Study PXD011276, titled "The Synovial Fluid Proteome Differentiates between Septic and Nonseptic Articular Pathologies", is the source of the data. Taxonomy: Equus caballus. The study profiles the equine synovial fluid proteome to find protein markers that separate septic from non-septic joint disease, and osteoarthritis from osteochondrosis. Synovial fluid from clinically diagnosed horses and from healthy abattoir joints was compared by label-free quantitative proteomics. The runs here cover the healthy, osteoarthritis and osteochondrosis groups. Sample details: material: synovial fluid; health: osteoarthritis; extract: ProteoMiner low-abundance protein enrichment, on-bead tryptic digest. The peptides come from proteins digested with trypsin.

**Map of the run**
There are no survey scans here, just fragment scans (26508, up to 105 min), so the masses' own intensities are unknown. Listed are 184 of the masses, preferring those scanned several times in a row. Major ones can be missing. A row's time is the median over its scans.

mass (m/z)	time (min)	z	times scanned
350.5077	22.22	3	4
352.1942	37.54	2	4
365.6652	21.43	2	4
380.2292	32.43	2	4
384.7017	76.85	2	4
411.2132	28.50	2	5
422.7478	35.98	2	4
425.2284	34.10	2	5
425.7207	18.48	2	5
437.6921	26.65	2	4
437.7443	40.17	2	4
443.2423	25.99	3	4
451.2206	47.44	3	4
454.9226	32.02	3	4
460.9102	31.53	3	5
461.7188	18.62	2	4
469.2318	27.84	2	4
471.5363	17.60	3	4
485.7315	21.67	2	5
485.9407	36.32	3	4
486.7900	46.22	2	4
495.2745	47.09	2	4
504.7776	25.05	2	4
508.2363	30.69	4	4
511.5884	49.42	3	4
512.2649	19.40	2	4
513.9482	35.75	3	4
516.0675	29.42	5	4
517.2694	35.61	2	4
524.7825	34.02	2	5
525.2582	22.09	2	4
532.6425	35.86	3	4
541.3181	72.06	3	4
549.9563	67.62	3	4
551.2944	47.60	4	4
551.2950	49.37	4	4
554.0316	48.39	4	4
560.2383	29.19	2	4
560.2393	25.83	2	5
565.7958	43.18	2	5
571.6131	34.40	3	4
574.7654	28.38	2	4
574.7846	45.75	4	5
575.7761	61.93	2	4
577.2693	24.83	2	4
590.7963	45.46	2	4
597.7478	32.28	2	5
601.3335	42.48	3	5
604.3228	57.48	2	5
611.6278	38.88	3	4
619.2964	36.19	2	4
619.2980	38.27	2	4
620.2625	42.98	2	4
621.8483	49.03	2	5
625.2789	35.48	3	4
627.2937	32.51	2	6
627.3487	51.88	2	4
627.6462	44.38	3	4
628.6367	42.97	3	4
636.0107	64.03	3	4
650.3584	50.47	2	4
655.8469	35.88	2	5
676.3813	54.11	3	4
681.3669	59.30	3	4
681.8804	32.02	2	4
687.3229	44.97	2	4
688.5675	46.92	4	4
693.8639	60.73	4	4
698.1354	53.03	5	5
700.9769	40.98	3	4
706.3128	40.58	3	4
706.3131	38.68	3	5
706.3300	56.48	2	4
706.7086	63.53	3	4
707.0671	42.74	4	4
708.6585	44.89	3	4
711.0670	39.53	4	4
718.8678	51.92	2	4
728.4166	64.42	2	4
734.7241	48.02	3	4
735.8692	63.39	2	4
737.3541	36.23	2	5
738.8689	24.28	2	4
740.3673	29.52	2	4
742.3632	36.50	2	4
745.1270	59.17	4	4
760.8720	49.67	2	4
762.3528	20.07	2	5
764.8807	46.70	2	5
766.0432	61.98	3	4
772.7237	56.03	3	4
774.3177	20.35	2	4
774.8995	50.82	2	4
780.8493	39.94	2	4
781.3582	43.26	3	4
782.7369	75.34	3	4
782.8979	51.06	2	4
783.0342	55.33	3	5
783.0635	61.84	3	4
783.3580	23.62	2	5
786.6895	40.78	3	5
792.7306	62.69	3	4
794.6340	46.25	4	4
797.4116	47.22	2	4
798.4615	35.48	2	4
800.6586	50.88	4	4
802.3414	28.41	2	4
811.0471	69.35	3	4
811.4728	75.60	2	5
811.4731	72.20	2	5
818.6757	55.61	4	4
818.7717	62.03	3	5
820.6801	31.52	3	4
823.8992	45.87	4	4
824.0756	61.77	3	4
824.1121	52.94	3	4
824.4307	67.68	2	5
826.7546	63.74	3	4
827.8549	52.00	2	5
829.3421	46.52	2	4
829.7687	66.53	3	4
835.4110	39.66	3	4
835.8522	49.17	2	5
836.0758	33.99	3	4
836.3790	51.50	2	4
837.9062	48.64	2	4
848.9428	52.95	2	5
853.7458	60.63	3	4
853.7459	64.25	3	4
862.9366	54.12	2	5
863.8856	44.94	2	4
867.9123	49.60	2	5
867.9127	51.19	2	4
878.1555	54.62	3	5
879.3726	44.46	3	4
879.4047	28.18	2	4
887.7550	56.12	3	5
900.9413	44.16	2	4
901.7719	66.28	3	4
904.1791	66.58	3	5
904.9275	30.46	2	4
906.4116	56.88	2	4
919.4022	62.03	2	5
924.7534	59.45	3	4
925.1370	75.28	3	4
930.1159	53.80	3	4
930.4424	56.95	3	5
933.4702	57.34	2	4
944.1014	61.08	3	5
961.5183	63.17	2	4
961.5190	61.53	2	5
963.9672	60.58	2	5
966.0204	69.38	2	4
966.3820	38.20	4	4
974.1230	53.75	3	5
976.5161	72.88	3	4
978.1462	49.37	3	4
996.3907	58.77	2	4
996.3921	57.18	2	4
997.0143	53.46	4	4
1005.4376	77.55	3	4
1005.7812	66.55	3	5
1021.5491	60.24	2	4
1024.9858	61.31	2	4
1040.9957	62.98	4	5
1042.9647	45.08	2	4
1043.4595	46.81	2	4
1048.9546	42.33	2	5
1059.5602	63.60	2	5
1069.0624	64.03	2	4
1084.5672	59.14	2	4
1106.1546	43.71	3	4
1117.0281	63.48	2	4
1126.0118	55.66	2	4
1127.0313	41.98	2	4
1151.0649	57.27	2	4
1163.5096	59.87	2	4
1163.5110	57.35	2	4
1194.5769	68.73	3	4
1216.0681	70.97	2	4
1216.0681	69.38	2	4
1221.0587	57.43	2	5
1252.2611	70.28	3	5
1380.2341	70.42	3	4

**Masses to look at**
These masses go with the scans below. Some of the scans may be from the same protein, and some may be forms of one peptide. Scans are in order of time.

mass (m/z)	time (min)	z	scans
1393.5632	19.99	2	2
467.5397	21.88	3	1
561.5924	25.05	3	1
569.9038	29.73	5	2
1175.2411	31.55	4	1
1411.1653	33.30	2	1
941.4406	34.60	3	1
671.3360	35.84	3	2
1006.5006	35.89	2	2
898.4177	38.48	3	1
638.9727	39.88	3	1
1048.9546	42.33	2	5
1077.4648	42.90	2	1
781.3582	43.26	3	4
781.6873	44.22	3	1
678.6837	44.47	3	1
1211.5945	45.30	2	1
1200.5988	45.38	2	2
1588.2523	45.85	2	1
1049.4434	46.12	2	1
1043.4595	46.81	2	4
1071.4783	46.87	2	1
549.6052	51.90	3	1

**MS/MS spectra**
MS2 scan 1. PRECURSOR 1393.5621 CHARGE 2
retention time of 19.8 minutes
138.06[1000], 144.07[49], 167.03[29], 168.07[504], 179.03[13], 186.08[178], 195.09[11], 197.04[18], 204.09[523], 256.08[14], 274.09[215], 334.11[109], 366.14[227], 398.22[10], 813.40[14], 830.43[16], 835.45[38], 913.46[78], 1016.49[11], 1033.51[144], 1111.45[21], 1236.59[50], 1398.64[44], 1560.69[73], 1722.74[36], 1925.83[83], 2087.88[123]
Explained peaks: nothing assigned
First choice: no peptide assigned

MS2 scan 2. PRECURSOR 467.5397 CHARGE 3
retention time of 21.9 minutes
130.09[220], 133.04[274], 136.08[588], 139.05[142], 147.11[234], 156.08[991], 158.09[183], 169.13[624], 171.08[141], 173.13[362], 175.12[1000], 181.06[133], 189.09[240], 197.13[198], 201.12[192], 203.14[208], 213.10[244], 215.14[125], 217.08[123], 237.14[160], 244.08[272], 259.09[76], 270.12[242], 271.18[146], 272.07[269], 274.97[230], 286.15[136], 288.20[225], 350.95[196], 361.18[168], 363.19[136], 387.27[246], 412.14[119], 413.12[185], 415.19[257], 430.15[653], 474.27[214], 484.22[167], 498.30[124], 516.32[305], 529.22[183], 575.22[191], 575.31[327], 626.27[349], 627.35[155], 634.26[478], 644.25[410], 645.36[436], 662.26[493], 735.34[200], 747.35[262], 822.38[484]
Explained peaks: 156.08 (y1); 213.10 (y2); 270.12 (y3); 430.15 (y4); 529.22 (y5); 626.27 (y6); 286.15 (b2); 415.19 (b3); 575.22 (b4); 662.26 (b5); 412.14 (y4-H2O); 644.25 (b5-H2O); 634.26 (a5); 133.04 (imm. C(cam))
First choice: REEC[Carbamidomethyl]SIPVC[Carbamidomethyl]GGH
Reliability: near certain
Other contenders: none found

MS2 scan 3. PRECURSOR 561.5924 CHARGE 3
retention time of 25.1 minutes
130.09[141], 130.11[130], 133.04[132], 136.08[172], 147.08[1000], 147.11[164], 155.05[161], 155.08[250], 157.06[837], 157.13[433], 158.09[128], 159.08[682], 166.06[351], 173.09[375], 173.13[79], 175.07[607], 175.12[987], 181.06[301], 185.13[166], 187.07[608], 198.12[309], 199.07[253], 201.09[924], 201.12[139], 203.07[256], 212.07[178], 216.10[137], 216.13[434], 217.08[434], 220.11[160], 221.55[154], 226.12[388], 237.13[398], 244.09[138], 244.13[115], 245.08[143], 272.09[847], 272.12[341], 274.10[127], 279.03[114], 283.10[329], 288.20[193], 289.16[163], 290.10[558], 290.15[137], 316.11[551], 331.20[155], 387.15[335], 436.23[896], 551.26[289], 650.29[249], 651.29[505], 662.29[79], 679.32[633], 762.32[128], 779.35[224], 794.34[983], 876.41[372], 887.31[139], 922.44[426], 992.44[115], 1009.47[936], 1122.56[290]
Explained peaks: 175.12 (y1); 289.16 (y2); 436.23 (y3); 551.26 (y4); 679.32 (y5); 794.34 (y6); 922.44 (y7); 1009.47 (y8); 1122.56 (y9); 175.07 (b2); 290.10 (b3); 158.09 (y1-NH3); 662.29 (y5-NH3); 992.44 (y8-NH3); 157.06 (b2-H2O); 272.09 (b3-H2O); 147.08 (a2); 157.13 (internal AL-CO); 159.08 (internal DA-CO); 173.09 (internal AE-CO); 173.13 (internal LS-CO); 185.13 (internal AL); 187.07 (internal DA); 198.12 (internal SK-H2O); 201.09 (internal AE); 201.12 (internal LS); 203.07 (internal SD); 216.10 (internal DQ-CO); 216.13 (internal SK); 244.09 (internal DQ); 244.13 (internal KD); 272.12 (internal AEA); 274.10 (internal SDA); 316.11 (internal DAE); 387.15 (internal DAEA)
First choice: SSDAEALSKDQDFNR
Reliability: near certain
Other contenders: none found

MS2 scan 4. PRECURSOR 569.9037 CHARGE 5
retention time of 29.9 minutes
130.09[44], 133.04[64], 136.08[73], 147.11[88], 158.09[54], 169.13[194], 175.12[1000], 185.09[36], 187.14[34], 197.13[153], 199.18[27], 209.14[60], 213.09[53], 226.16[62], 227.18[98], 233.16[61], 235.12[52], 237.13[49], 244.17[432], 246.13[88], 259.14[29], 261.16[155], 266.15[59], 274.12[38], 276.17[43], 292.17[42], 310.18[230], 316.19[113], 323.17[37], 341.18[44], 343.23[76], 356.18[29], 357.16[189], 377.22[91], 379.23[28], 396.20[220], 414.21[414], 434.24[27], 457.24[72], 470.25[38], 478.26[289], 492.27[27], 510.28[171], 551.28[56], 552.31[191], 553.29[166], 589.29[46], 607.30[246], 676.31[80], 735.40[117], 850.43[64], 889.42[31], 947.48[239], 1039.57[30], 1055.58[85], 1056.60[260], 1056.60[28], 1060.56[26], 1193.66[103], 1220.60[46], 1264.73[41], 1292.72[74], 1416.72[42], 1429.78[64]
Explained peaks: 175.12 (y1); 276.17 (y2); 377.22 (y3); 478.26 (y4); 607.30 (y5); 735.40 (y6); 850.43 (y7); 947.48 (y8); 1060.56 (y9); 1220.60 (y10); 1416.72 (y12); 1056.60 (b9); 1193.66 (b10); 1292.72 (b11); 1429.78 (b12); 158.09 (y1-NH3); 259.14 (y2-NH3); 589.29 (y5-H2O); 1039.57 (b9-NH3); 1264.73 (a11); 341.18 (internal PDK); 357.16 (internal PVC[Carbamidomethyl]); 470.25 (internal PVC[Carbamidomethyl]L); 133.04 (imm. C(cam))
First choice: LRRPIAFSDHVHPVC[Carbamidomethyl]LPDKETTTR
Reliability: near certain
Other contenders: none found

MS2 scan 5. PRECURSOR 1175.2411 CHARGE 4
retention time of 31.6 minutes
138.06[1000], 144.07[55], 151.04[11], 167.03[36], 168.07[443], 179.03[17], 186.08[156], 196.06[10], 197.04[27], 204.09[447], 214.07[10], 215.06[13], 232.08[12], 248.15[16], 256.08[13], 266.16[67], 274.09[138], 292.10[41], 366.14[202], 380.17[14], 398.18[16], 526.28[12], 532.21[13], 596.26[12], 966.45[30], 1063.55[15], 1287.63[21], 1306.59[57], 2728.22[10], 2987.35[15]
Explained peaks: nothing assigned
First choice: no peptide assigned

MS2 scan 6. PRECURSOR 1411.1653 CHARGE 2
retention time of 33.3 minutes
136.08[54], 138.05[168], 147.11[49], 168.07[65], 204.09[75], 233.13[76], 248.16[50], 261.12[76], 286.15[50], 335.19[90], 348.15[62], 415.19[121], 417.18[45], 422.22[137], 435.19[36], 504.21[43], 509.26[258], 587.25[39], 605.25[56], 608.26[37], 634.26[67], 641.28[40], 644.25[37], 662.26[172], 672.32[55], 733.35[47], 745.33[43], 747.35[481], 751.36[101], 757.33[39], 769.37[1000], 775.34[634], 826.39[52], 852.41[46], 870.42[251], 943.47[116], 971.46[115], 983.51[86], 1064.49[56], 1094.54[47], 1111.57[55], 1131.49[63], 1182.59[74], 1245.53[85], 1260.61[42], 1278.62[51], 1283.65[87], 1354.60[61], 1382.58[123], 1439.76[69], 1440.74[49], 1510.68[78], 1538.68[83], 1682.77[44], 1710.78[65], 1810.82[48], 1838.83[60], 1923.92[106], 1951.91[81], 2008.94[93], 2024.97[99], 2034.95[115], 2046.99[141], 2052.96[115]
Against scan 2, this peptide measures about 1420.72 Da heavier. Recurring here: scan 2's b2, b3 and b5. Moved by the same mass: scan 2's y6 to 2046.99 (y20 here).
Explained peaks: 147.11 (y1); 248.16 (y2); 335.19 (y3); 422.22 (y4); 509.26 (y5); 672.32 (y6); 769.37 (y7); 870.42 (y8); 983.51 (y9); 1111.57 (y10); 1182.59 (y11); 1283.65 (y12); 2046.99 (y20); 286.15 (b2); 415.19 (b3); 662.26 (b5); 775.34 (b6); 971.46 (b8); 1131.49 (b9); 1245.53 (b11); 1382.58 (b12); 1538.68 (b14); 1710.78 (b16); 1838.83 (b17); 1951.91 (b18); 2052.96 (b19); 751.36 (y7-H2O); 852.41 (y8-H2O); 1094.54 (y10-NH3); 644.25 (b5-H2O); 757.33 (b6-H2O); 2034.95 (b19-H2O); 634.26 (a5); 747.35 (a6); 943.47 (a8); 1354.60 (a12); 1510.68 (a14); 1682.77 (a16); 1923.92 (a18); 2024.97 (a19); 233.13 (internal PY-CO); 261.12 (internal PY); 348.15 (internal PYS); 435.19 (internal PYSS); 608.26 (internal PVC[Carbamidomethyl]GGH); 136.08 (imm. Y)
First choice: REEC[Carbamidomethyl]SIPVC[Carbamidomethyl]GGHGVTAQLTPYSSSTK
Reliability: near certain
Other contenders: none found

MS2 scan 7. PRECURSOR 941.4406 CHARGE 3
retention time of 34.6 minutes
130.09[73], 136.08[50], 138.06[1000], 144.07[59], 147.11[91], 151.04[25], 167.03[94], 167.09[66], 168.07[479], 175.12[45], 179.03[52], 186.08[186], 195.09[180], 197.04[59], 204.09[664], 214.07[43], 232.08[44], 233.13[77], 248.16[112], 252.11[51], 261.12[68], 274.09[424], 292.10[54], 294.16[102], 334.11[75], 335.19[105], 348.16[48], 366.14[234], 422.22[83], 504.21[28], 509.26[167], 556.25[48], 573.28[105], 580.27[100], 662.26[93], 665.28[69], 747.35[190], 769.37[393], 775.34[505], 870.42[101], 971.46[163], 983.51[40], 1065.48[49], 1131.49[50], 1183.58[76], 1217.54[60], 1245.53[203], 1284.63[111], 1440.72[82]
Compared with scan 6, this peptide measures about 0.98 Da heavier. Shared peaks include that scan's y1, y2, y3, y4, y5, y7, y8 and y9. Shifted by that mass: that scan's y11 to 1183.58, y12 to 1284.63.
Explained peaks: 147.11 (y1); 248.16 (y2); 335.19 (y3); 422.22 (y4); 509.26 (y5); 769.37 (y7); 870.42 (y8); 983.51 (y9); 1183.58 (y11); 1284.63 (y12); 1440.72 (y14); 662.26 (b5); 775.34 (b6); 971.46 (b8); 1131.49 (b9); 1245.53 (b11); 130.09 (y1-NH3); 747.35 (a6); 1217.54 (a11); 252.11 (internal GGH); 294.16 (internal HGV); 348.16 (internal PYS); 136.08 (imm. Y)
First choice: REEC[Carbamidomethyl]SIPVC[Carbamidomethyl]GGHGVTAQ[Deamidated]LTPYSSSTK
Reliability: very likely
Other contenders: none found

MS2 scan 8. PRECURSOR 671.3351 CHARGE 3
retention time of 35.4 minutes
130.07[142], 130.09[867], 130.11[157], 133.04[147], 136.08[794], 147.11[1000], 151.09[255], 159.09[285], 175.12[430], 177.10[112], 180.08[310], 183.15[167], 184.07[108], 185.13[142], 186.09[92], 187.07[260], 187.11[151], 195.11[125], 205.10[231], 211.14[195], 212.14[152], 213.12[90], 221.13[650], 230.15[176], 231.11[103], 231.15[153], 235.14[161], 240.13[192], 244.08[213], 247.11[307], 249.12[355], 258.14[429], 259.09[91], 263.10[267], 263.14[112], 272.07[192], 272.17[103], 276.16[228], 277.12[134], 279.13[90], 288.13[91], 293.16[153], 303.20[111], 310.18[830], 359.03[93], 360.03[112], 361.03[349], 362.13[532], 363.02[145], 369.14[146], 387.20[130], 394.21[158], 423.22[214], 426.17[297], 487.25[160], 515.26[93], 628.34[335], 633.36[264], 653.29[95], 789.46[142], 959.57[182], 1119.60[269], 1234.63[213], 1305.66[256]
Explained peaks: 147.11 (y1); 276.16 (y2); 423.22 (y3); 633.36 (y5); 789.46 (y6); 959.57 (y8); 1119.60 (y9); 1234.63 (y10); 1305.66 (y11); 230.15 (b2); 130.09 (y1-NH3); 258.14 (y2-H2O); 212.14 (b2-H2O); 213.12 (b2-NH3); 133.04 (imm. C(cam))
First choice: KTFGSGEADC[Carbamidomethyl]GLRPLFEK
Reliability: near certain
Other contenders: none found

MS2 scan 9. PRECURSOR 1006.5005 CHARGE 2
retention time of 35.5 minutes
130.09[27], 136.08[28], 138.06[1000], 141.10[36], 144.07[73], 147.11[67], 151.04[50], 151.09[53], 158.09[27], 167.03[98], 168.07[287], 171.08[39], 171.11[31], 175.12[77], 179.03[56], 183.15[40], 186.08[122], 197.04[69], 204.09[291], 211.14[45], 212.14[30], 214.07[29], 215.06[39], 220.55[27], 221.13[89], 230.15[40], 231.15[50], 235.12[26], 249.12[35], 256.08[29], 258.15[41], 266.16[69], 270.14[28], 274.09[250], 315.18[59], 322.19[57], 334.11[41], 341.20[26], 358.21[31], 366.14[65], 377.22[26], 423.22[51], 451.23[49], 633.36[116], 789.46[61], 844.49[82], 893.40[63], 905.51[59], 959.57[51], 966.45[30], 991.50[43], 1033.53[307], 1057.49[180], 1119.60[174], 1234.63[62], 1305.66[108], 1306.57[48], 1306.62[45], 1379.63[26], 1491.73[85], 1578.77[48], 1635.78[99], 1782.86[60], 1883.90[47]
The same neutral mass as scan 8, in a different charge state and at about the same time. Recurring here: scan 8's y1, y3, y5, y6, y8, y9, y10 and y11.
Explained peaks: 147.11 (y1); 423.22 (y3); 633.36 (y5); 789.46 (y6); 959.57 (y8); 1119.60 (y9); 1234.63 (y10); 1305.66 (y11); 1491.73 (y13); 1578.77 (y14); 1635.78 (y15); 1782.86 (y16); 1883.90 (y17); 230.15 (b2); 377.22 (b3); 893.40 (b9); 1379.63 (b13); 130.09 (y1-NH3); 258.15 (y2-H2O); 212.14 (b2-H2O); 358.21 (internal PLF)
First choice: KTFGSGEADC[Carbamidomethyl]GLRPLFEK
Reliability: near certain
Other contenders: none found

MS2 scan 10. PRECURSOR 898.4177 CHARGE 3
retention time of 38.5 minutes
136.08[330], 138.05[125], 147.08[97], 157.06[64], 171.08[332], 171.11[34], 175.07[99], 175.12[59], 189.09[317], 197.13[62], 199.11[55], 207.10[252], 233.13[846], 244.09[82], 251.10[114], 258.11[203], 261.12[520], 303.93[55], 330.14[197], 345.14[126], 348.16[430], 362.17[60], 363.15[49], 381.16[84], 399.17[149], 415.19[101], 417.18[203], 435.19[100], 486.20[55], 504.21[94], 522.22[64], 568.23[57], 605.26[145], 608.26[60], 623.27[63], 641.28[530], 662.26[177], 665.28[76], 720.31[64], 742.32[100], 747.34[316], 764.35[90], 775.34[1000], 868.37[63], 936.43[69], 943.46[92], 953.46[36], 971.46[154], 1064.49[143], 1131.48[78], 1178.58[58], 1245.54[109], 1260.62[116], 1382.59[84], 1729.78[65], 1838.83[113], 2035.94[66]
Relative to scan 6, this peptide measures about 128.08 Da lighter. The peaks in common include scan 6's b3, b5, b6, b8, b9, b11, b12 and b17. Shifted by that mass: that scan's y7 to 641.28 (y6 here), y8 to 742.32 (y7 here).
Explained peaks: 207.10 (y2); 381.16 (y4); 641.28 (y6); 742.32 (y7); 415.19 (b3); 662.26 (b5); 775.34 (b6); 971.46 (b8); 1131.48 (b9); 1245.54 (b11); 623.27 (b11 2+); 1382.59 (b12); 720.31 (b13 2+); 1838.83 (b17); 189.09 (y2-H2O); 363.15 (y4-H2O); 953.46 (b8-H2O); 2035.94 (b19-NH3); 747.34 (a6); 943.46 (a8); 330.14 (internal PYS-H2O); 348.16 (internal PYS); 362.17 (internal TPY); 435.19 (internal PYSS); 522.22 (internal PYSSS); 608.26 (internal PVC[Carbamidomethyl]GGH); 136.08 (imm. Y)
First choice: REEC[Carbamidomethyl]SIPVC[Carbamidomethyl]GGHGVTAQLTPYSSST
Reliability: near certain
Other contenders: none found

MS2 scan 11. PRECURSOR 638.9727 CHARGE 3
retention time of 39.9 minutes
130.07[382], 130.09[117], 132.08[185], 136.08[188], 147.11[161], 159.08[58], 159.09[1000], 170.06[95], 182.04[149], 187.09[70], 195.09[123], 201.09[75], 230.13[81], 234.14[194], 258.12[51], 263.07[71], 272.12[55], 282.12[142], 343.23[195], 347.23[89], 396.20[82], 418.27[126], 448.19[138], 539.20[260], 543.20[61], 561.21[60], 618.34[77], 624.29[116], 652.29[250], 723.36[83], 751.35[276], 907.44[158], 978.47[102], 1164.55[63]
Explained peaks: 147.11 (y1); 234.14 (y2); 347.23 (y3); 418.27 (y4); 618.34 (y6); 907.44 (y9); 978.47 (y10); 1164.55 (y11); 195.09 (b2); 282.12 (b3); 539.20 (b5); 652.29 (b6); 751.35 (b7); 130.09 (y1-NH3); 624.29 (a6); 723.36 (a7); 159.08 (internal AS); 201.09 (internal AE); 230.13 (internal WA-CO); 258.12 (internal WA); 272.12 (internal AEA); 159.09 (imm. W)
First choice: HGSPC[Carbamidomethyl]LVWASSDAEALSK
Reliability: near certain
Other contenders: none found

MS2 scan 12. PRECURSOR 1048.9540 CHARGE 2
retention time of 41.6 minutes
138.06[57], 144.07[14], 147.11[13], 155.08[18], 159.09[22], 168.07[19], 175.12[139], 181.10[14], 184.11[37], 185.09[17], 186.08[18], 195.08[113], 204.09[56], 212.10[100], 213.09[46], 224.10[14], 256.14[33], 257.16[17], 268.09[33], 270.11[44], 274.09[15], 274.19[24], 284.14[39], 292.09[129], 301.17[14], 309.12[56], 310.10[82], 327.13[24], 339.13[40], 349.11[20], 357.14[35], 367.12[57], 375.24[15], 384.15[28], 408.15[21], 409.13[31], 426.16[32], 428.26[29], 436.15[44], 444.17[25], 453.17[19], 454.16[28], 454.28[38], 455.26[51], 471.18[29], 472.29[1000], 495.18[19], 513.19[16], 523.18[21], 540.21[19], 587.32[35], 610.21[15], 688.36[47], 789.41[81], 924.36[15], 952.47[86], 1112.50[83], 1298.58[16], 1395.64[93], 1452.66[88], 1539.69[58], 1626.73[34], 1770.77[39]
Explained peaks: 175.12 (y1); 274.19 (y2); 375.24 (y3); 472.29 (y4); 587.32 (y5); 688.36 (y6); 789.41 (y7); 952.47 (y8); 1112.50 (y9); 1298.58 (y10); 1395.64 (y11); 1452.66 (y12); 1539.69 (y13); 1626.73 (y14); 1770.77 (y16); 212.10 (b2); 327.13 (b3); 384.15 (b4); 471.18 (b5); 257.16 (y2-NH3); 454.28 (y4-H2O); 455.26 (y4-NH3); 195.08 (b2-NH3); 309.12 (b3-H2O); 310.10 (b3-NH3); 367.12 (b4-NH3); 453.17 (b5-H2O); 454.16 (b5-NH3); 540.21 (b6-H2O); 184.11 (a2); 155.08 (internal GP); 185.09 (internal PD-CO); 213.09 (internal PD); 256.14 (internal PW-CO); 270.11 (internal PDG); 284.14 (internal PW); 357.14 (internal PDGS); 444.17 (internal PWC[Carbamidomethyl]); 159.09 (imm. W)
First choice: NPDGSSSGPWC[Carbamidomethyl]YTTDPTVR
Reliability: near certain
Other contenders: none found

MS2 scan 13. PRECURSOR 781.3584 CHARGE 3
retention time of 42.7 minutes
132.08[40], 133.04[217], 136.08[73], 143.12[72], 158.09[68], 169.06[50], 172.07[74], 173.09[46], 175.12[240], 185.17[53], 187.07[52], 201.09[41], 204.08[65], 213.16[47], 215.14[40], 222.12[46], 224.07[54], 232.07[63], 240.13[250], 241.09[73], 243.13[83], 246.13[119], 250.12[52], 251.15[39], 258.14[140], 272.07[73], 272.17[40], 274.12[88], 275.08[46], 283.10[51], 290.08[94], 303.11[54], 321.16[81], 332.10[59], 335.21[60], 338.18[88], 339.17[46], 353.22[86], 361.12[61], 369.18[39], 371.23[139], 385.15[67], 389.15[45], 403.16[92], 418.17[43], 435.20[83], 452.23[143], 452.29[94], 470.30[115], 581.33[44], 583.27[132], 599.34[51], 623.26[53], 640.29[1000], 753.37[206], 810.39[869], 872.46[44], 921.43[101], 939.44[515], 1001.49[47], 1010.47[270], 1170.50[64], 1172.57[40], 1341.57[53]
Explained peaks: 175.12 (y1); 338.18 (y2); 452.23 (y3); 583.27 (y4); 640.29 (y5); 753.37 (y6); 810.39 (y7); 939.44 (y8); 1010.47 (y9); 1170.50 (y10); 1341.57 (y12); 258.14 (b2); 371.23 (b3); 470.30 (b4); 599.34 (b5); 872.46 (b7); 1001.49 (b8); 158.09 (y1-NH3); 321.16 (y2-NH3); 435.20 (y3-NH3); 623.26 (y5-NH3); 921.43 (y8-H2O); 240.13 (b2-H2O); 353.22 (b3-H2O); 452.29 (b4-H2O); 581.33 (b5-H2O); 169.06 (internal EG-H2O); 172.07 (internal GN); 173.09 (internal AE-CO); 185.17 (internal LV-CO); 187.07 (internal EG); 201.09 (internal AE); 204.08 (internal C[Carbamidomethyl]A-CO); 213.16 (internal LV); 215.14 (internal LE-CO); 232.07 (internal C[Carbamidomethyl]A); 243.13 (internal LE); 246.13 (internal C[Carbamidomethyl]L-CO); 272.07 (internal EC[Carbamidomethyl]-H2O); 274.12 (internal C[Carbamidomethyl]L); 275.08 (internal NC[Carbamidomethyl]); 290.08 (internal EC[Carbamidomethyl]); 303.11 (internal GMN); 332.10 (internal GNC[Carbamidomethyl]); 361.12 (internal C[Carbamidomethyl]AE); 385.15 (internal EC[Carbamidomethyl]L-H2O); 389.15 (internal VEC[Carbamidomethyl]); 403.16 (internal EC[Carbamidomethyl]L); 133.04 (imm. C(cam)); 136.08 (imm. Y)
First choice: EKLVEC[Carbamidomethyl]LEGNC[Carbamidomethyl]AEGLGMNYR
Reliability: near certain
Other contenders: none found

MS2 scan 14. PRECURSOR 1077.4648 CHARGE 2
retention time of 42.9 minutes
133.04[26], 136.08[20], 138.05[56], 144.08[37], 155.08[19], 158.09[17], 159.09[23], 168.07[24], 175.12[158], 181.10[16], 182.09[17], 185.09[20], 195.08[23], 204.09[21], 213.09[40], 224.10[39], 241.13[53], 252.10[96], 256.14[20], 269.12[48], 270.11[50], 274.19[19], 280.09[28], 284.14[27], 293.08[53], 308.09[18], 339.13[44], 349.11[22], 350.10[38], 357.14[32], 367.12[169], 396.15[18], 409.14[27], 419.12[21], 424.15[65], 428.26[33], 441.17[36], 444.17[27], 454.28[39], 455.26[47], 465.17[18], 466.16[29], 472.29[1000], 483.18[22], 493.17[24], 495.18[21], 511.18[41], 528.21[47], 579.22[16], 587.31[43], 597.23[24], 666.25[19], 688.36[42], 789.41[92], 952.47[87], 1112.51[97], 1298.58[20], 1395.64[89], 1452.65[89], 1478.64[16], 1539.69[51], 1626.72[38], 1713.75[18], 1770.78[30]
Explained peaks: 175.12 (y1); 274.19 (y2); 472.29 (y4); 587.31 (y5); 688.36 (y6); 789.41 (y7); 952.47 (y8); 1112.51 (y9); 1298.58 (y10); 1395.64 (y11); 1452.65 (y12); 1539.69 (y13); 1626.72 (y14); 1713.75 (y15); 1770.78 (y16); 269.12 (b2); 441.17 (b4); 528.21 (b5); 158.09 (y1-NH3); 454.28 (y4-H2O); 455.26 (y4-NH3); 252.10 (b2-NH3); 367.12 (b3-NH3); 424.15 (b4-NH3); 511.18 (b5-NH3); 597.23 (b6-H2O); 144.08 (a1); 241.13 (a2); 155.08 (internal GP); 185.09 (internal PD-CO); 213.09 (internal PD); 256.14 (internal PW-CO); 270.11 (internal PDG); 284.14 (internal PW); 357.14 (internal PDGS); 444.17 (internal PWC[Carbamidomethyl]); 133.04 (imm. C(cam)); 136.08 (imm. Y); 159.09 (imm. W)
First choice: [Carbamidomethyl]-NPDGSSSGPWC[Carbamidomethyl]YTTDPTVR
Reliability: long shot
Other contenders: none found

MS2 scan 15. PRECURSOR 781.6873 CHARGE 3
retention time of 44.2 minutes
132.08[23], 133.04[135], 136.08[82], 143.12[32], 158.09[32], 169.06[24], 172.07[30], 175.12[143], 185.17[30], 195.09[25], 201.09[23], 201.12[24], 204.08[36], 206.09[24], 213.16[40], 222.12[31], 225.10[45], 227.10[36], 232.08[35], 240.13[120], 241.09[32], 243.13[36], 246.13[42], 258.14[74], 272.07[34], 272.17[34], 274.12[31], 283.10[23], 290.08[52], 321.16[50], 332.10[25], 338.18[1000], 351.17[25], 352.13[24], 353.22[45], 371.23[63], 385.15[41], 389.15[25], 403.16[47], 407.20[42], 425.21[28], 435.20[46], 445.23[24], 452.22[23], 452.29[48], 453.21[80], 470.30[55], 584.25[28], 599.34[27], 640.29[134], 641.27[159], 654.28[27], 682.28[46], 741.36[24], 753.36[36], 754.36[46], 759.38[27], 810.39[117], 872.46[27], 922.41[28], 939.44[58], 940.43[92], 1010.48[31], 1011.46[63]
Relative to scan 13, this peptide measures about 0.99 Da heavier. Recurring here: scan 13's b2, b3, b4, b5, b7, y1 and y2. Shifted by that mass: scan 13's y3 to 453.21, y4 to 584.25, y5 to 641.27, y6 to 754.36, y8 to 940.43.
Explained peaks: 175.12 (y1); 338.18 (y2); 453.21 (y3); 584.25 (y4); 641.27 (y5); 754.36 (y6); 940.43 (y8); 1011.46 (y9); 258.14 (b2); 371.23 (b3); 470.30 (b4); 599.34 (b5); 759.38 (b6); 872.46 (b7); 158.09 (y1-NH3); 321.16 (y2-NH3); 435.20 (y3-H2O); 922.41 (y8-H2O); 240.13 (b2-H2O); 353.22 (b3-H2O); 452.29 (b4-H2O); 741.36 (b6-H2O); 172.07 (internal GN); 185.17 (internal LV-CO); 201.09 (internal AE); 204.08 (internal C[Carbamidomethyl]A-CO); 213.16 (internal LV); 232.08 (internal C[Carbamidomethyl]A); 243.13 (internal LE); 246.13 (internal C[Carbamidomethyl]L-CO); 272.07 (internal EC[Carbamidomethyl]-H2O); 274.12 (internal C[Carbamidomethyl]L); 290.08 (internal EC[Carbamidomethyl]); 332.10 (internal GNC[Carbamidomethyl]); 385.15 (internal EC[Carbamidomethyl]L-H2O); 389.15 (internal VEC[Carbamidomethyl]); 403.16 (internal EC[Carbamidomethyl]L); 133.04 (imm. C(cam)); 136.08 (imm. Y)
First choice: EKLVEC[Carbamidomethyl]LEGNC[Carbamidomethyl]AEGLGMN[Deamidated]YR
Reliability: very likely
Other contenders: none found

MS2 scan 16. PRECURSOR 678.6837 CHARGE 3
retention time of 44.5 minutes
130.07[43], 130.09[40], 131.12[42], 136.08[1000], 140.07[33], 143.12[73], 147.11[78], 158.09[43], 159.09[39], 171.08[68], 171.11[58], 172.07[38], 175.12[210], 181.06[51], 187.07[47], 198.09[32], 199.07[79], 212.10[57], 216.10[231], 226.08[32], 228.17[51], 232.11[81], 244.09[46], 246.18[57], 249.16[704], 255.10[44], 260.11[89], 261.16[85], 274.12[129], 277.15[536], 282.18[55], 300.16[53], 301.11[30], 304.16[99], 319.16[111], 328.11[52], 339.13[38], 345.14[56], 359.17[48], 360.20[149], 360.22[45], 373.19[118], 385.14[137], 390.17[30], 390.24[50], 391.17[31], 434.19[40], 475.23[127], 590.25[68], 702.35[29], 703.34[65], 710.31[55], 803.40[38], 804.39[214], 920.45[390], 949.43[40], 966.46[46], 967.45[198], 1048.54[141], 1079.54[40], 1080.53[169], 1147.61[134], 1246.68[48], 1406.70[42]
Explained peaks: 175.12 (y1); 304.16 (y2); 710.31 (y5); 920.45 (y7); 1048.54 (y8); 1147.61 (y9); 1246.68 (y10); 1406.70 (y11); 216.10 (b2); 345.14 (b3); 158.09 (y1-NH3); 198.09 (b2-H2O); 199.07 (b2-NH3); 328.11 (b3-NH3); 385.14 (b4-NH3); 300.16 (internal EGI); 301.11 (internal NEG); 359.17 (internal C[Carbamidomethyl]VV); 373.19 (internal LC[Carbamidomethyl]V); 136.08 (imm. Y)
First choice: TNEGILC[Carbamidomethyl]VVKPLNYEER
Reliability: near certain
Other contenders: none found

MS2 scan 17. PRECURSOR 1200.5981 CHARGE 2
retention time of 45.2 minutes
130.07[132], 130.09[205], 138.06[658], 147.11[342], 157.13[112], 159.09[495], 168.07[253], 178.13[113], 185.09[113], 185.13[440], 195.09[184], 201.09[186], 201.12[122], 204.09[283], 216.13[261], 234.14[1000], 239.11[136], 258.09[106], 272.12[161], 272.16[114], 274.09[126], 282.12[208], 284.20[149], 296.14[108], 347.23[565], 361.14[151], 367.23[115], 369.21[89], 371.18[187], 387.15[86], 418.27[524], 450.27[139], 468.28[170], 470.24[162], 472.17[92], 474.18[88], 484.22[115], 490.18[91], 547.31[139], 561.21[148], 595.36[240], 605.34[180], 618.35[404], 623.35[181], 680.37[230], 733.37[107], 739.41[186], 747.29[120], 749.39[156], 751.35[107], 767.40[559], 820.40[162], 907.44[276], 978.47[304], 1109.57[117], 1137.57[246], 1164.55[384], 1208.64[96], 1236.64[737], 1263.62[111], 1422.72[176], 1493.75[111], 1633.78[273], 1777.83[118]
Against scan 11, this peptide measures about 485.29 Da heavier. The peaks in common include that scan's y1, y2, y3, y4, y6, y9, y10 and y11. Moved by the same mass: scan 11's b2 to 680.37 (b7 here), b3 to 767.40 (b8 here), b6 to 1137.57 (b11 here), b7 to 1236.64 (b12 here).
Explained peaks: 147.11 (y1); 234.14 (y2); 347.23 (y3); 418.27 (y4); 547.31 (y5); 618.35 (y6); 733.37 (y7); 820.40 (y8); 907.44 (y9); 978.47 (y10); 1164.55 (y11); 1263.62 (y12); 1633.78 (y15); 1777.83 (y17); 185.13 (b2); 284.20 (b3); 623.35 (b6); 680.37 (b7); 767.40 (b8); 1137.57 (b11); 1236.64 (b12); 1422.72 (b13); 1493.75 (b14); 130.09 (y1-NH3); 216.13 (y2-H2O); 367.23 (b4-H2O); 468.28 (b5-H2O); 605.34 (b6-H2O); 749.39 (b8-H2O); 157.13 (a2); 595.36 (a6); 739.41 (a8); 1109.57 (a11); 1208.64 (a12); 185.09 (internal SP); 195.09 (internal HG); 201.09 (internal AE); 201.12 (internal VT); 239.11 (internal TH); 258.09 (internal PC[Carbamidomethyl]); 272.12 (internal AEA); 272.16 (internal AVT); 282.12 (internal HGS); 296.14 (internal THG); 361.14 (internal ASSD); 371.18 (internal PC[Carbamidomethyl]L); 387.15 (internal DAEA); 470.24 (internal PC[Carbamidomethyl]LV); 159.09 (imm. W)
First choice: LAVTTHGSPC[Carbamidomethyl]LVWASSDAEALSK
Reliability: near certain
Other contenders: none found

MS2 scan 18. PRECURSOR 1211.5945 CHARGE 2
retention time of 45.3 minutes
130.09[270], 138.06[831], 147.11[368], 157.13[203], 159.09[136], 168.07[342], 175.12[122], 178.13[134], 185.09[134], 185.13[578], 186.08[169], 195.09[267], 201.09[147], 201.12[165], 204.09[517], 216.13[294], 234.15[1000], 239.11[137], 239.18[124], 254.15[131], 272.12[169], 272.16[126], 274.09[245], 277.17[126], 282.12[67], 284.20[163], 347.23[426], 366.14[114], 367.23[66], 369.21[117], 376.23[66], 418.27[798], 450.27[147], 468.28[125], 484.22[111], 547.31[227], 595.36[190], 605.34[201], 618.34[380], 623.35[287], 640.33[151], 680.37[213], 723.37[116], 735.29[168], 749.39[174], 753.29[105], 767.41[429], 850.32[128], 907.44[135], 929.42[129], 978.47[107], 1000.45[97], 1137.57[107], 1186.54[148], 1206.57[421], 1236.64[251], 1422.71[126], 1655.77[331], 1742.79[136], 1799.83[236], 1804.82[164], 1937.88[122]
Against scan 17, this peptide measures about 21.99 Da heavier. Recurring here: scan 17's b12, b13, y1, y2, y3, y4, y5 and y6. Shifted by that mass: scan 17's y9 to 929.42, y10 to 1000.45, y11 to 1186.54, y15 to 1655.77, y17 to 1799.83.
Explained peaks: 147.11 (y1); 234.15 (y2); 347.23 (y3); 418.27 (y4); 547.31 (y5); 618.34 (y6); 929.42 (y9); 1000.45 (y10); 1186.54 (y11); 1655.77 (y15); 1742.79 (y16); 1799.83 (y17); 185.13 (b2); 284.20 (b3); 623.35 (b6); 680.37 (b7); 767.41 (b8); 1137.57 (b11); 1236.64 (b12); 1422.71 (b13); 1804.82 (b17); 130.09 (y1-NH3); 216.13 (y2-H2O); 367.23 (b4-H2O); 468.28 (b5-H2O); 605.34 (b6-H2O); 749.39 (b8-H2O); 157.13 (a2); 595.36 (a6); 185.09 (internal SP); 195.09 (internal HG); 201.09 (internal AE); 201.12 (internal VT); 239.11 (internal TH); 254.15 (internal AVT-H2O); 272.12 (internal AEA); 272.16 (internal AVT); 282.12 (internal HGS); 159.09 (imm. W)
First choice: LAVTTHGSPC[Carbamidomethyl]LVWASSDAEALSK + a sodium ion in place of a proton (+21.982 Da) (site open)
Reliability: very likely
Other contenders: none found

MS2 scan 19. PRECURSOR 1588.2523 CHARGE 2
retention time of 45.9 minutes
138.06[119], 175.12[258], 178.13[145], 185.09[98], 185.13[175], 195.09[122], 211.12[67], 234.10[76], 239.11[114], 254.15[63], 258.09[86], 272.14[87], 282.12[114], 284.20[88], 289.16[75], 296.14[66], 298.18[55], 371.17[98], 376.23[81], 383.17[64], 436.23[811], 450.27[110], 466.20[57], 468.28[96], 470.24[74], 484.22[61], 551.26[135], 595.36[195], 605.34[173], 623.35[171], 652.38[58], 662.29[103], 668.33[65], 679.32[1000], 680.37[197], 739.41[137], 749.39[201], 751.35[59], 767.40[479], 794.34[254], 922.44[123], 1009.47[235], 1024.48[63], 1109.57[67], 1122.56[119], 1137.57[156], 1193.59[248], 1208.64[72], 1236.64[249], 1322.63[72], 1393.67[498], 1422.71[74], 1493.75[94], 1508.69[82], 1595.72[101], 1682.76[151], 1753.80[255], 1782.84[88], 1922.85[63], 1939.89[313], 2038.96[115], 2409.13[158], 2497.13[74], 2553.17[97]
Compared with scan 17, the neutral mass is about 775.31 Da heavier. Shared peaks include scan 17's b3, b6, b7, b8, b11, b12, b13 and b14. Shifted by that mass: scan 17's y1 to 922.44 (y7 here), y2 to 1009.47 (y8 here), y3 to 1122.56 (y9 here), y4 to 1193.59 (y10 here), y5 to 1322.63 (y11 here).
Explained peaks: 175.12 (y1); 289.16 (y2); 436.23 (y3); 551.26 (y4); 679.32 (y5); 794.34 (y6); 922.44 (y7); 1009.47 (y8); 1122.56 (y9); 1193.59 (y10); 1322.63 (y11); 1393.67 (y12); 1508.69 (y13); 1595.72 (y14); 1682.76 (y15); 1753.80 (y16); 1939.89 (y17); 2038.96 (y18); 2409.13 (y21); 2553.17 (y23); 185.13 (b2); 284.20 (b3); 623.35 (b6); 680.37 (b7); 767.40 (b8); 1024.48 (b10); 1137.57 (b11); 1236.64 (b12); 1422.71 (b13); 1493.75 (b14); 1782.84 (b17); 272.14 (y2-NH3); 662.29 (y5-NH3); 1922.85 (y17-NH3); 468.28 (b5-H2O); 605.34 (b6-H2O); 749.39 (b8-H2O); 595.36 (a6); 652.38 (a7); 739.41 (a8); 1109.57 (a11); 1208.64 (a12); 185.09 (internal SP); 195.09 (internal HG); 211.12 (internal TH-CO); 239.11 (internal TH); 258.09 (internal PC[Carbamidomethyl]); 282.12 (internal HGS); 296.14 (internal THG); 371.17 (internal PC[Carbamidomethyl]L); 383.17 (internal THGS); 470.24 (internal PC[Carbamidomethyl]LV)
First choice: LAVTTHGSPC[Carbamidomethyl]LVWASSDAEALSKDQDFNR
Reliability: very likely
Other contenders: none found

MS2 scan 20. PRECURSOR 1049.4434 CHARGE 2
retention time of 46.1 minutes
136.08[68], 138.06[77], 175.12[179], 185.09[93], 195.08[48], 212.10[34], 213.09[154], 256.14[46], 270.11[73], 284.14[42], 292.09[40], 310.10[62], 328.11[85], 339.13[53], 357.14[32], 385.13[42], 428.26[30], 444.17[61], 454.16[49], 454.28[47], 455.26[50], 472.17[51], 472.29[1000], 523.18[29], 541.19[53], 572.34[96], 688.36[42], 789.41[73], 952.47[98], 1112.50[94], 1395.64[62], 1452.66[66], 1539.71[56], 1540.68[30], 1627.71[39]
Against scan 12, the neutral mass is about 0.98 Da heavier. Shared peaks include scan 12's y1, y4, y6, y7, y8, y9, y11 and y12. Moved by the same mass: that scan's b2 to 213.09, b3 to 328.11, b4 to 385.13, b5 to 472.17.
Explained peaks: 175.12 (y1); 472.29 (y4); 688.36 (y6); 789.41 (y7); 952.47 (y8); 1112.50 (y9); 1395.64 (y11); 1452.66 (y12); 213.09 (b2); 328.11 (b3); 385.13 (b4); 472.17 (b5); 454.28 (y4-H2O); 455.26 (y4-NH3); 195.08 (b2-H2O); 310.10 (b3-H2O); 454.16 (b5-H2O); 541.19 (b6-H2O); 185.09 (a2); 357.14 (a4); 444.17 (a5); 256.14 (internal PW-CO); 270.11 (internal PDG); 284.14 (internal PW); 136.08 (imm. Y)
First choice: N[Deamidated]PDGSSSGPWC[Carbamidomethyl]YTTDPTVR
Reliability: near certain
Other contenders: none found

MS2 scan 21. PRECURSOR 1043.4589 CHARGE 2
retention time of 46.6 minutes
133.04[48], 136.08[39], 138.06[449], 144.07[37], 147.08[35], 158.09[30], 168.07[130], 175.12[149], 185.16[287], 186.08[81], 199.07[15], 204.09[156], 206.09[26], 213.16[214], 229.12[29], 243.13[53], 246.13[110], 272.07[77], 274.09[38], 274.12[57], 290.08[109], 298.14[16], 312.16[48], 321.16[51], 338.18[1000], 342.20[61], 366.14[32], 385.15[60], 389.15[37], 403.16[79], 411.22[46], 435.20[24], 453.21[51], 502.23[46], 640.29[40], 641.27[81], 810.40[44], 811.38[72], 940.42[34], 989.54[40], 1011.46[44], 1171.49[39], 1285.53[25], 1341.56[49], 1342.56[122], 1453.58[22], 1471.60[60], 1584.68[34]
Relative to scan 15, the neutral mass is about 257.14 Da lighter. Shared peaks include scan 15's y1, y2, y3, y5, y8 and y9. Moved by the same mass: that scan's b4 to 213.16 (b2 here), b5 to 342.20 (b3 here), b6 to 502.23 (b4 here).
Explained peaks: 175.12 (y1); 338.18 (y2); 453.21 (y3); 641.27 (y5); 811.38 (y7); 940.42 (y8); 1011.46 (y9); 1171.49 (y10); 1285.53 (y11); 1342.56 (y12); 1471.60 (y13); 1584.68 (y14); 213.16 (b2); 342.20 (b3); 502.23 (b4); 158.09 (y1-NH3); 321.16 (y2-NH3); 435.20 (y3-H2O); 1453.58 (y13-H2O); 185.16 (a2); 229.12 (internal VE); 243.13 (internal LE); 246.13 (internal C[Carbamidomethyl]L-CO); 272.07 (internal EC[Carbamidomethyl]-H2O); 274.12 (internal C[Carbamidomethyl]L); 290.08 (internal EC[Carbamidomethyl]); 385.15 (internal EC[Carbamidomethyl]L-H2O); 389.15 (internal VEC[Carbamidomethyl]); 403.16 (internal EC[Carbamidomethyl]L); 133.04 (imm. C(cam)); 136.08 (imm. Y)
First choice: LVEC[Carbamidomethyl]LEGNC[Carbamidomethyl]AEGLGMN[Deamidated]YR
Reliability: near certain
Other contenders: none found

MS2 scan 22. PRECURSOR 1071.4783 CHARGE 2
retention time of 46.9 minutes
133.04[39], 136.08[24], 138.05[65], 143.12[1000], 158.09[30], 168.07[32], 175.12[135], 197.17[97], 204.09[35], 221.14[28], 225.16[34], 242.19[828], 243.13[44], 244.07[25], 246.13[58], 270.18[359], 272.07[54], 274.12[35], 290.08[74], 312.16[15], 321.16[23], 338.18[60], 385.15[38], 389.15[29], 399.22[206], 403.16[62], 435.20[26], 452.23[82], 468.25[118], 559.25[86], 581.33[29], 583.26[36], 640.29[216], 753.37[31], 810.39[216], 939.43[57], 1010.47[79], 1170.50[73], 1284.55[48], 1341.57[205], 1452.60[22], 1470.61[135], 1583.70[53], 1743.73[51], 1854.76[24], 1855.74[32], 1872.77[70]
Against scan 21, the neutral mass is about 56.04 Da heavier. Shared peaks include scan 21's y1 and y2. Moved by the same mass: that scan's y11 to 1341.57 (y12 here).
Explained peaks: 175.12 (y1); 338.18 (y2); 452.23 (y3); 583.26 (y4); 640.29 (y5); 753.37 (y6); 810.39 (y7); 939.43 (y8); 1010.47 (y9); 1170.50 (y10); 1284.55 (y11); 1341.57 (y12); 1470.61 (y13); 1583.70 (y14); 1743.73 (y15); 1872.77 (y16); 270.18 (b2); 399.22 (b3); 559.25 (b4); 158.09 (y1-NH3); 321.16 (y2-NH3); 435.20 (y3-NH3); 1452.60 (y13-H2O); 1854.76 (y16-H2O); 1855.74 (y16-NH3); 143.12 (a1); 242.19 (a2); 243.13 (internal LE); 246.13 (internal C[Carbamidomethyl]L-CO); 272.07 (internal EC[Carbamidomethyl]-H2O); 274.12 (internal C[Carbamidomethyl]L); 290.08 (internal EC[Carbamidomethyl]); 385.15 (internal EC[Carbamidomethyl]L-H2O); 389.15 (internal VEC[Carbamidomethyl]); 403.16 (internal EC[Carbamidomethyl]L); 133.04 (imm. C(cam)); 136.08 (imm. Y)
First choice: [Carbamidomethyl]-LVEC[Carbamidomethyl]LEGNC[Carbamidomethyl]AEGLGMNYR
Reliability: toss-up
Other contenders: none found

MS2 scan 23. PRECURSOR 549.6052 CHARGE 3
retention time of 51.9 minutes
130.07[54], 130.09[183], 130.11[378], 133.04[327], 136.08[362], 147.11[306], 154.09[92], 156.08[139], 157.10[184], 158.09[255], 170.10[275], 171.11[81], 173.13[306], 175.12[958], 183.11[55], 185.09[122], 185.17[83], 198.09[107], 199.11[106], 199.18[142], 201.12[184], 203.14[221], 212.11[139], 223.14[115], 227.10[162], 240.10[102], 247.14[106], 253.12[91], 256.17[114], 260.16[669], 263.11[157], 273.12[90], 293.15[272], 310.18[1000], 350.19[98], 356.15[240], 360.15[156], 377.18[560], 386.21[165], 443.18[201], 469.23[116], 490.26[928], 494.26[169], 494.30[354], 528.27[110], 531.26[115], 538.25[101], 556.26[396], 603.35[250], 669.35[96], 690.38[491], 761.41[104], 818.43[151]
Explained peaks: 175.12 (y1); 377.18 (y3); 490.26 (y4); 603.35 (y5); 690.38 (y6); 761.41 (y7); 818.43 (y8); 185.09 (b2); 443.18 (b4); 556.26 (b5); 669.35 (b6); 158.09 (y1-NH3); 273.12 (y2-NH3); 360.15 (y3-NH3); 538.25 (b5-H2O); 157.10 (a2); 528.27 (a5); 356.15 (internal PQ[Deamidated]E); 469.23 (internal PQ[Deamidated]EL); 133.04 (imm. C(cam))
First choice: SPQ[Deamidated]ELLC[Carbamidomethyl]GASLISDR
Reliability: very likely
Other contenders: none found

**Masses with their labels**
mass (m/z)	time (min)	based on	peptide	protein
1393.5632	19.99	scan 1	unassigned	-
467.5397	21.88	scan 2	REEC[Carbamidomethyl]SIPVC[Carbamidomethyl]GGH	Prothrombin (F7BFJ1)
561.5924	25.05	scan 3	SSDAEALSKDQDFNR	Prothrombin (F7BFJ1)
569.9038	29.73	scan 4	LRRPIAFSDHVHPVC[Carbamidomethyl]LPDKETTTR	Prothrombin (F7BFJ1)
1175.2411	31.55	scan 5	unassigned	-
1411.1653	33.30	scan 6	REEC[Carbamidomethyl]SIPVC[Carbamidomethyl]GGHGVTAQLTPYSSSTK	Prothrombin (F7BFJ1)
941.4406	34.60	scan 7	REEC[Carbamidomethyl]SIPVC[Carbamidomethyl]GGHGVTAQ[Deamidated]LTPYSSSTK	Prothrombin (F7BFJ1)
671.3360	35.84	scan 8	KTFGSGEADC[Carbamidomethyl]GLRPLFEK	Prothrombin (F7BFJ1)
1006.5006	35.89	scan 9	KTFGSGEADC[Carbamidomethyl]GLRPLFEK	Prothrombin (F7BFJ1)
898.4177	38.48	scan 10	REEC[Carbamidomethyl]SIPVC[Carbamidomethyl]GGHGVTAQLTPYSSST	Prothrombin (F7BFJ1)
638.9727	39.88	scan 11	HGSPC[Carbamidomethyl]LVWASSDAEALSK	Prothrombin (F7BFJ1)
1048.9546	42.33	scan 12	NPDGSSSGPWC[Carbamidomethyl]YTTDPTVR	Prothrombin (F7BFJ1)
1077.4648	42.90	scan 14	[Carbamidomethyl]-NPDGSSSGPWC[Carbamidomethyl]YTTDPTVR (only a guess)	Prothrombin (F7BFJ1), if the peptide is right
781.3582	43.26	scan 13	EKLVEC[Carbamidomethyl]LEGNC[Carbamidomethyl]AEGLGMNYR	Prothrombin (F7BFJ1)
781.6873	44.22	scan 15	EKLVEC[Carbamidomethyl]LEGNC[Carbamidomethyl]AEGLGMN[Deamidated]YR	Prothrombin (F7BFJ1)
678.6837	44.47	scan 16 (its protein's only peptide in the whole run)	TNEGILC[Carbamidomethyl]VVKPLNYEER	DSC2 (rests on one peptide)
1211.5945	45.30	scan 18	LAVTTHGSPC[Carbamidomethyl]LVWASSDAEALSK with a sodium ion in place of a proton (+21.982 Da) (unlocalised)	Prothrombin (F7BFJ1)
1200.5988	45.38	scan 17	LAVTTHGSPC[Carbamidomethyl]LVWASSDAEALSK	Prothrombin (F7BFJ1)
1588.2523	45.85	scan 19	LAVTTHGSPC[Carbamidomethyl]LVWASSDAEALSKDQDFNR	Prothrombin (F7BFJ1)
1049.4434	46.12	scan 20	N[Deamidated]PDGSSSGPWC[Carbamidomethyl]YTTDPTVR	Prothrombin (F7BFJ1)
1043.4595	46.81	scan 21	LVEC[Carbamidomethyl]LEGNC[Carbamidomethyl]AEGLGMN[Deamidated]YR	Prothrombin (F7BFJ1)
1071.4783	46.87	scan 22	[Carbamidomethyl]-LVEC[Carbamidomethyl]LEGNC[Carbamidomethyl]AEGLGMNYR (uncertain)	Prothrombin (F7BFJ1), if the peptide is right
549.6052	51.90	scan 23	SPQ[Deamidated]ELLC[Carbamidomethyl]GASLISDR	Prothrombin (F7BFJ1)

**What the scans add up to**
- Scans 2, 3, 4, 6, 7, 8, 9, 10, 11, 12, 13, 15, 17, 18, 19, 20, 21 and 23: 13 peptides of Prothrombin (F2, F7BFJ1). These scans cover residues 99-118, 160-204, 225-253, 327-344, 385-399 and 468-491 of its 622 residues. Scans 14 and 22 may belong here too.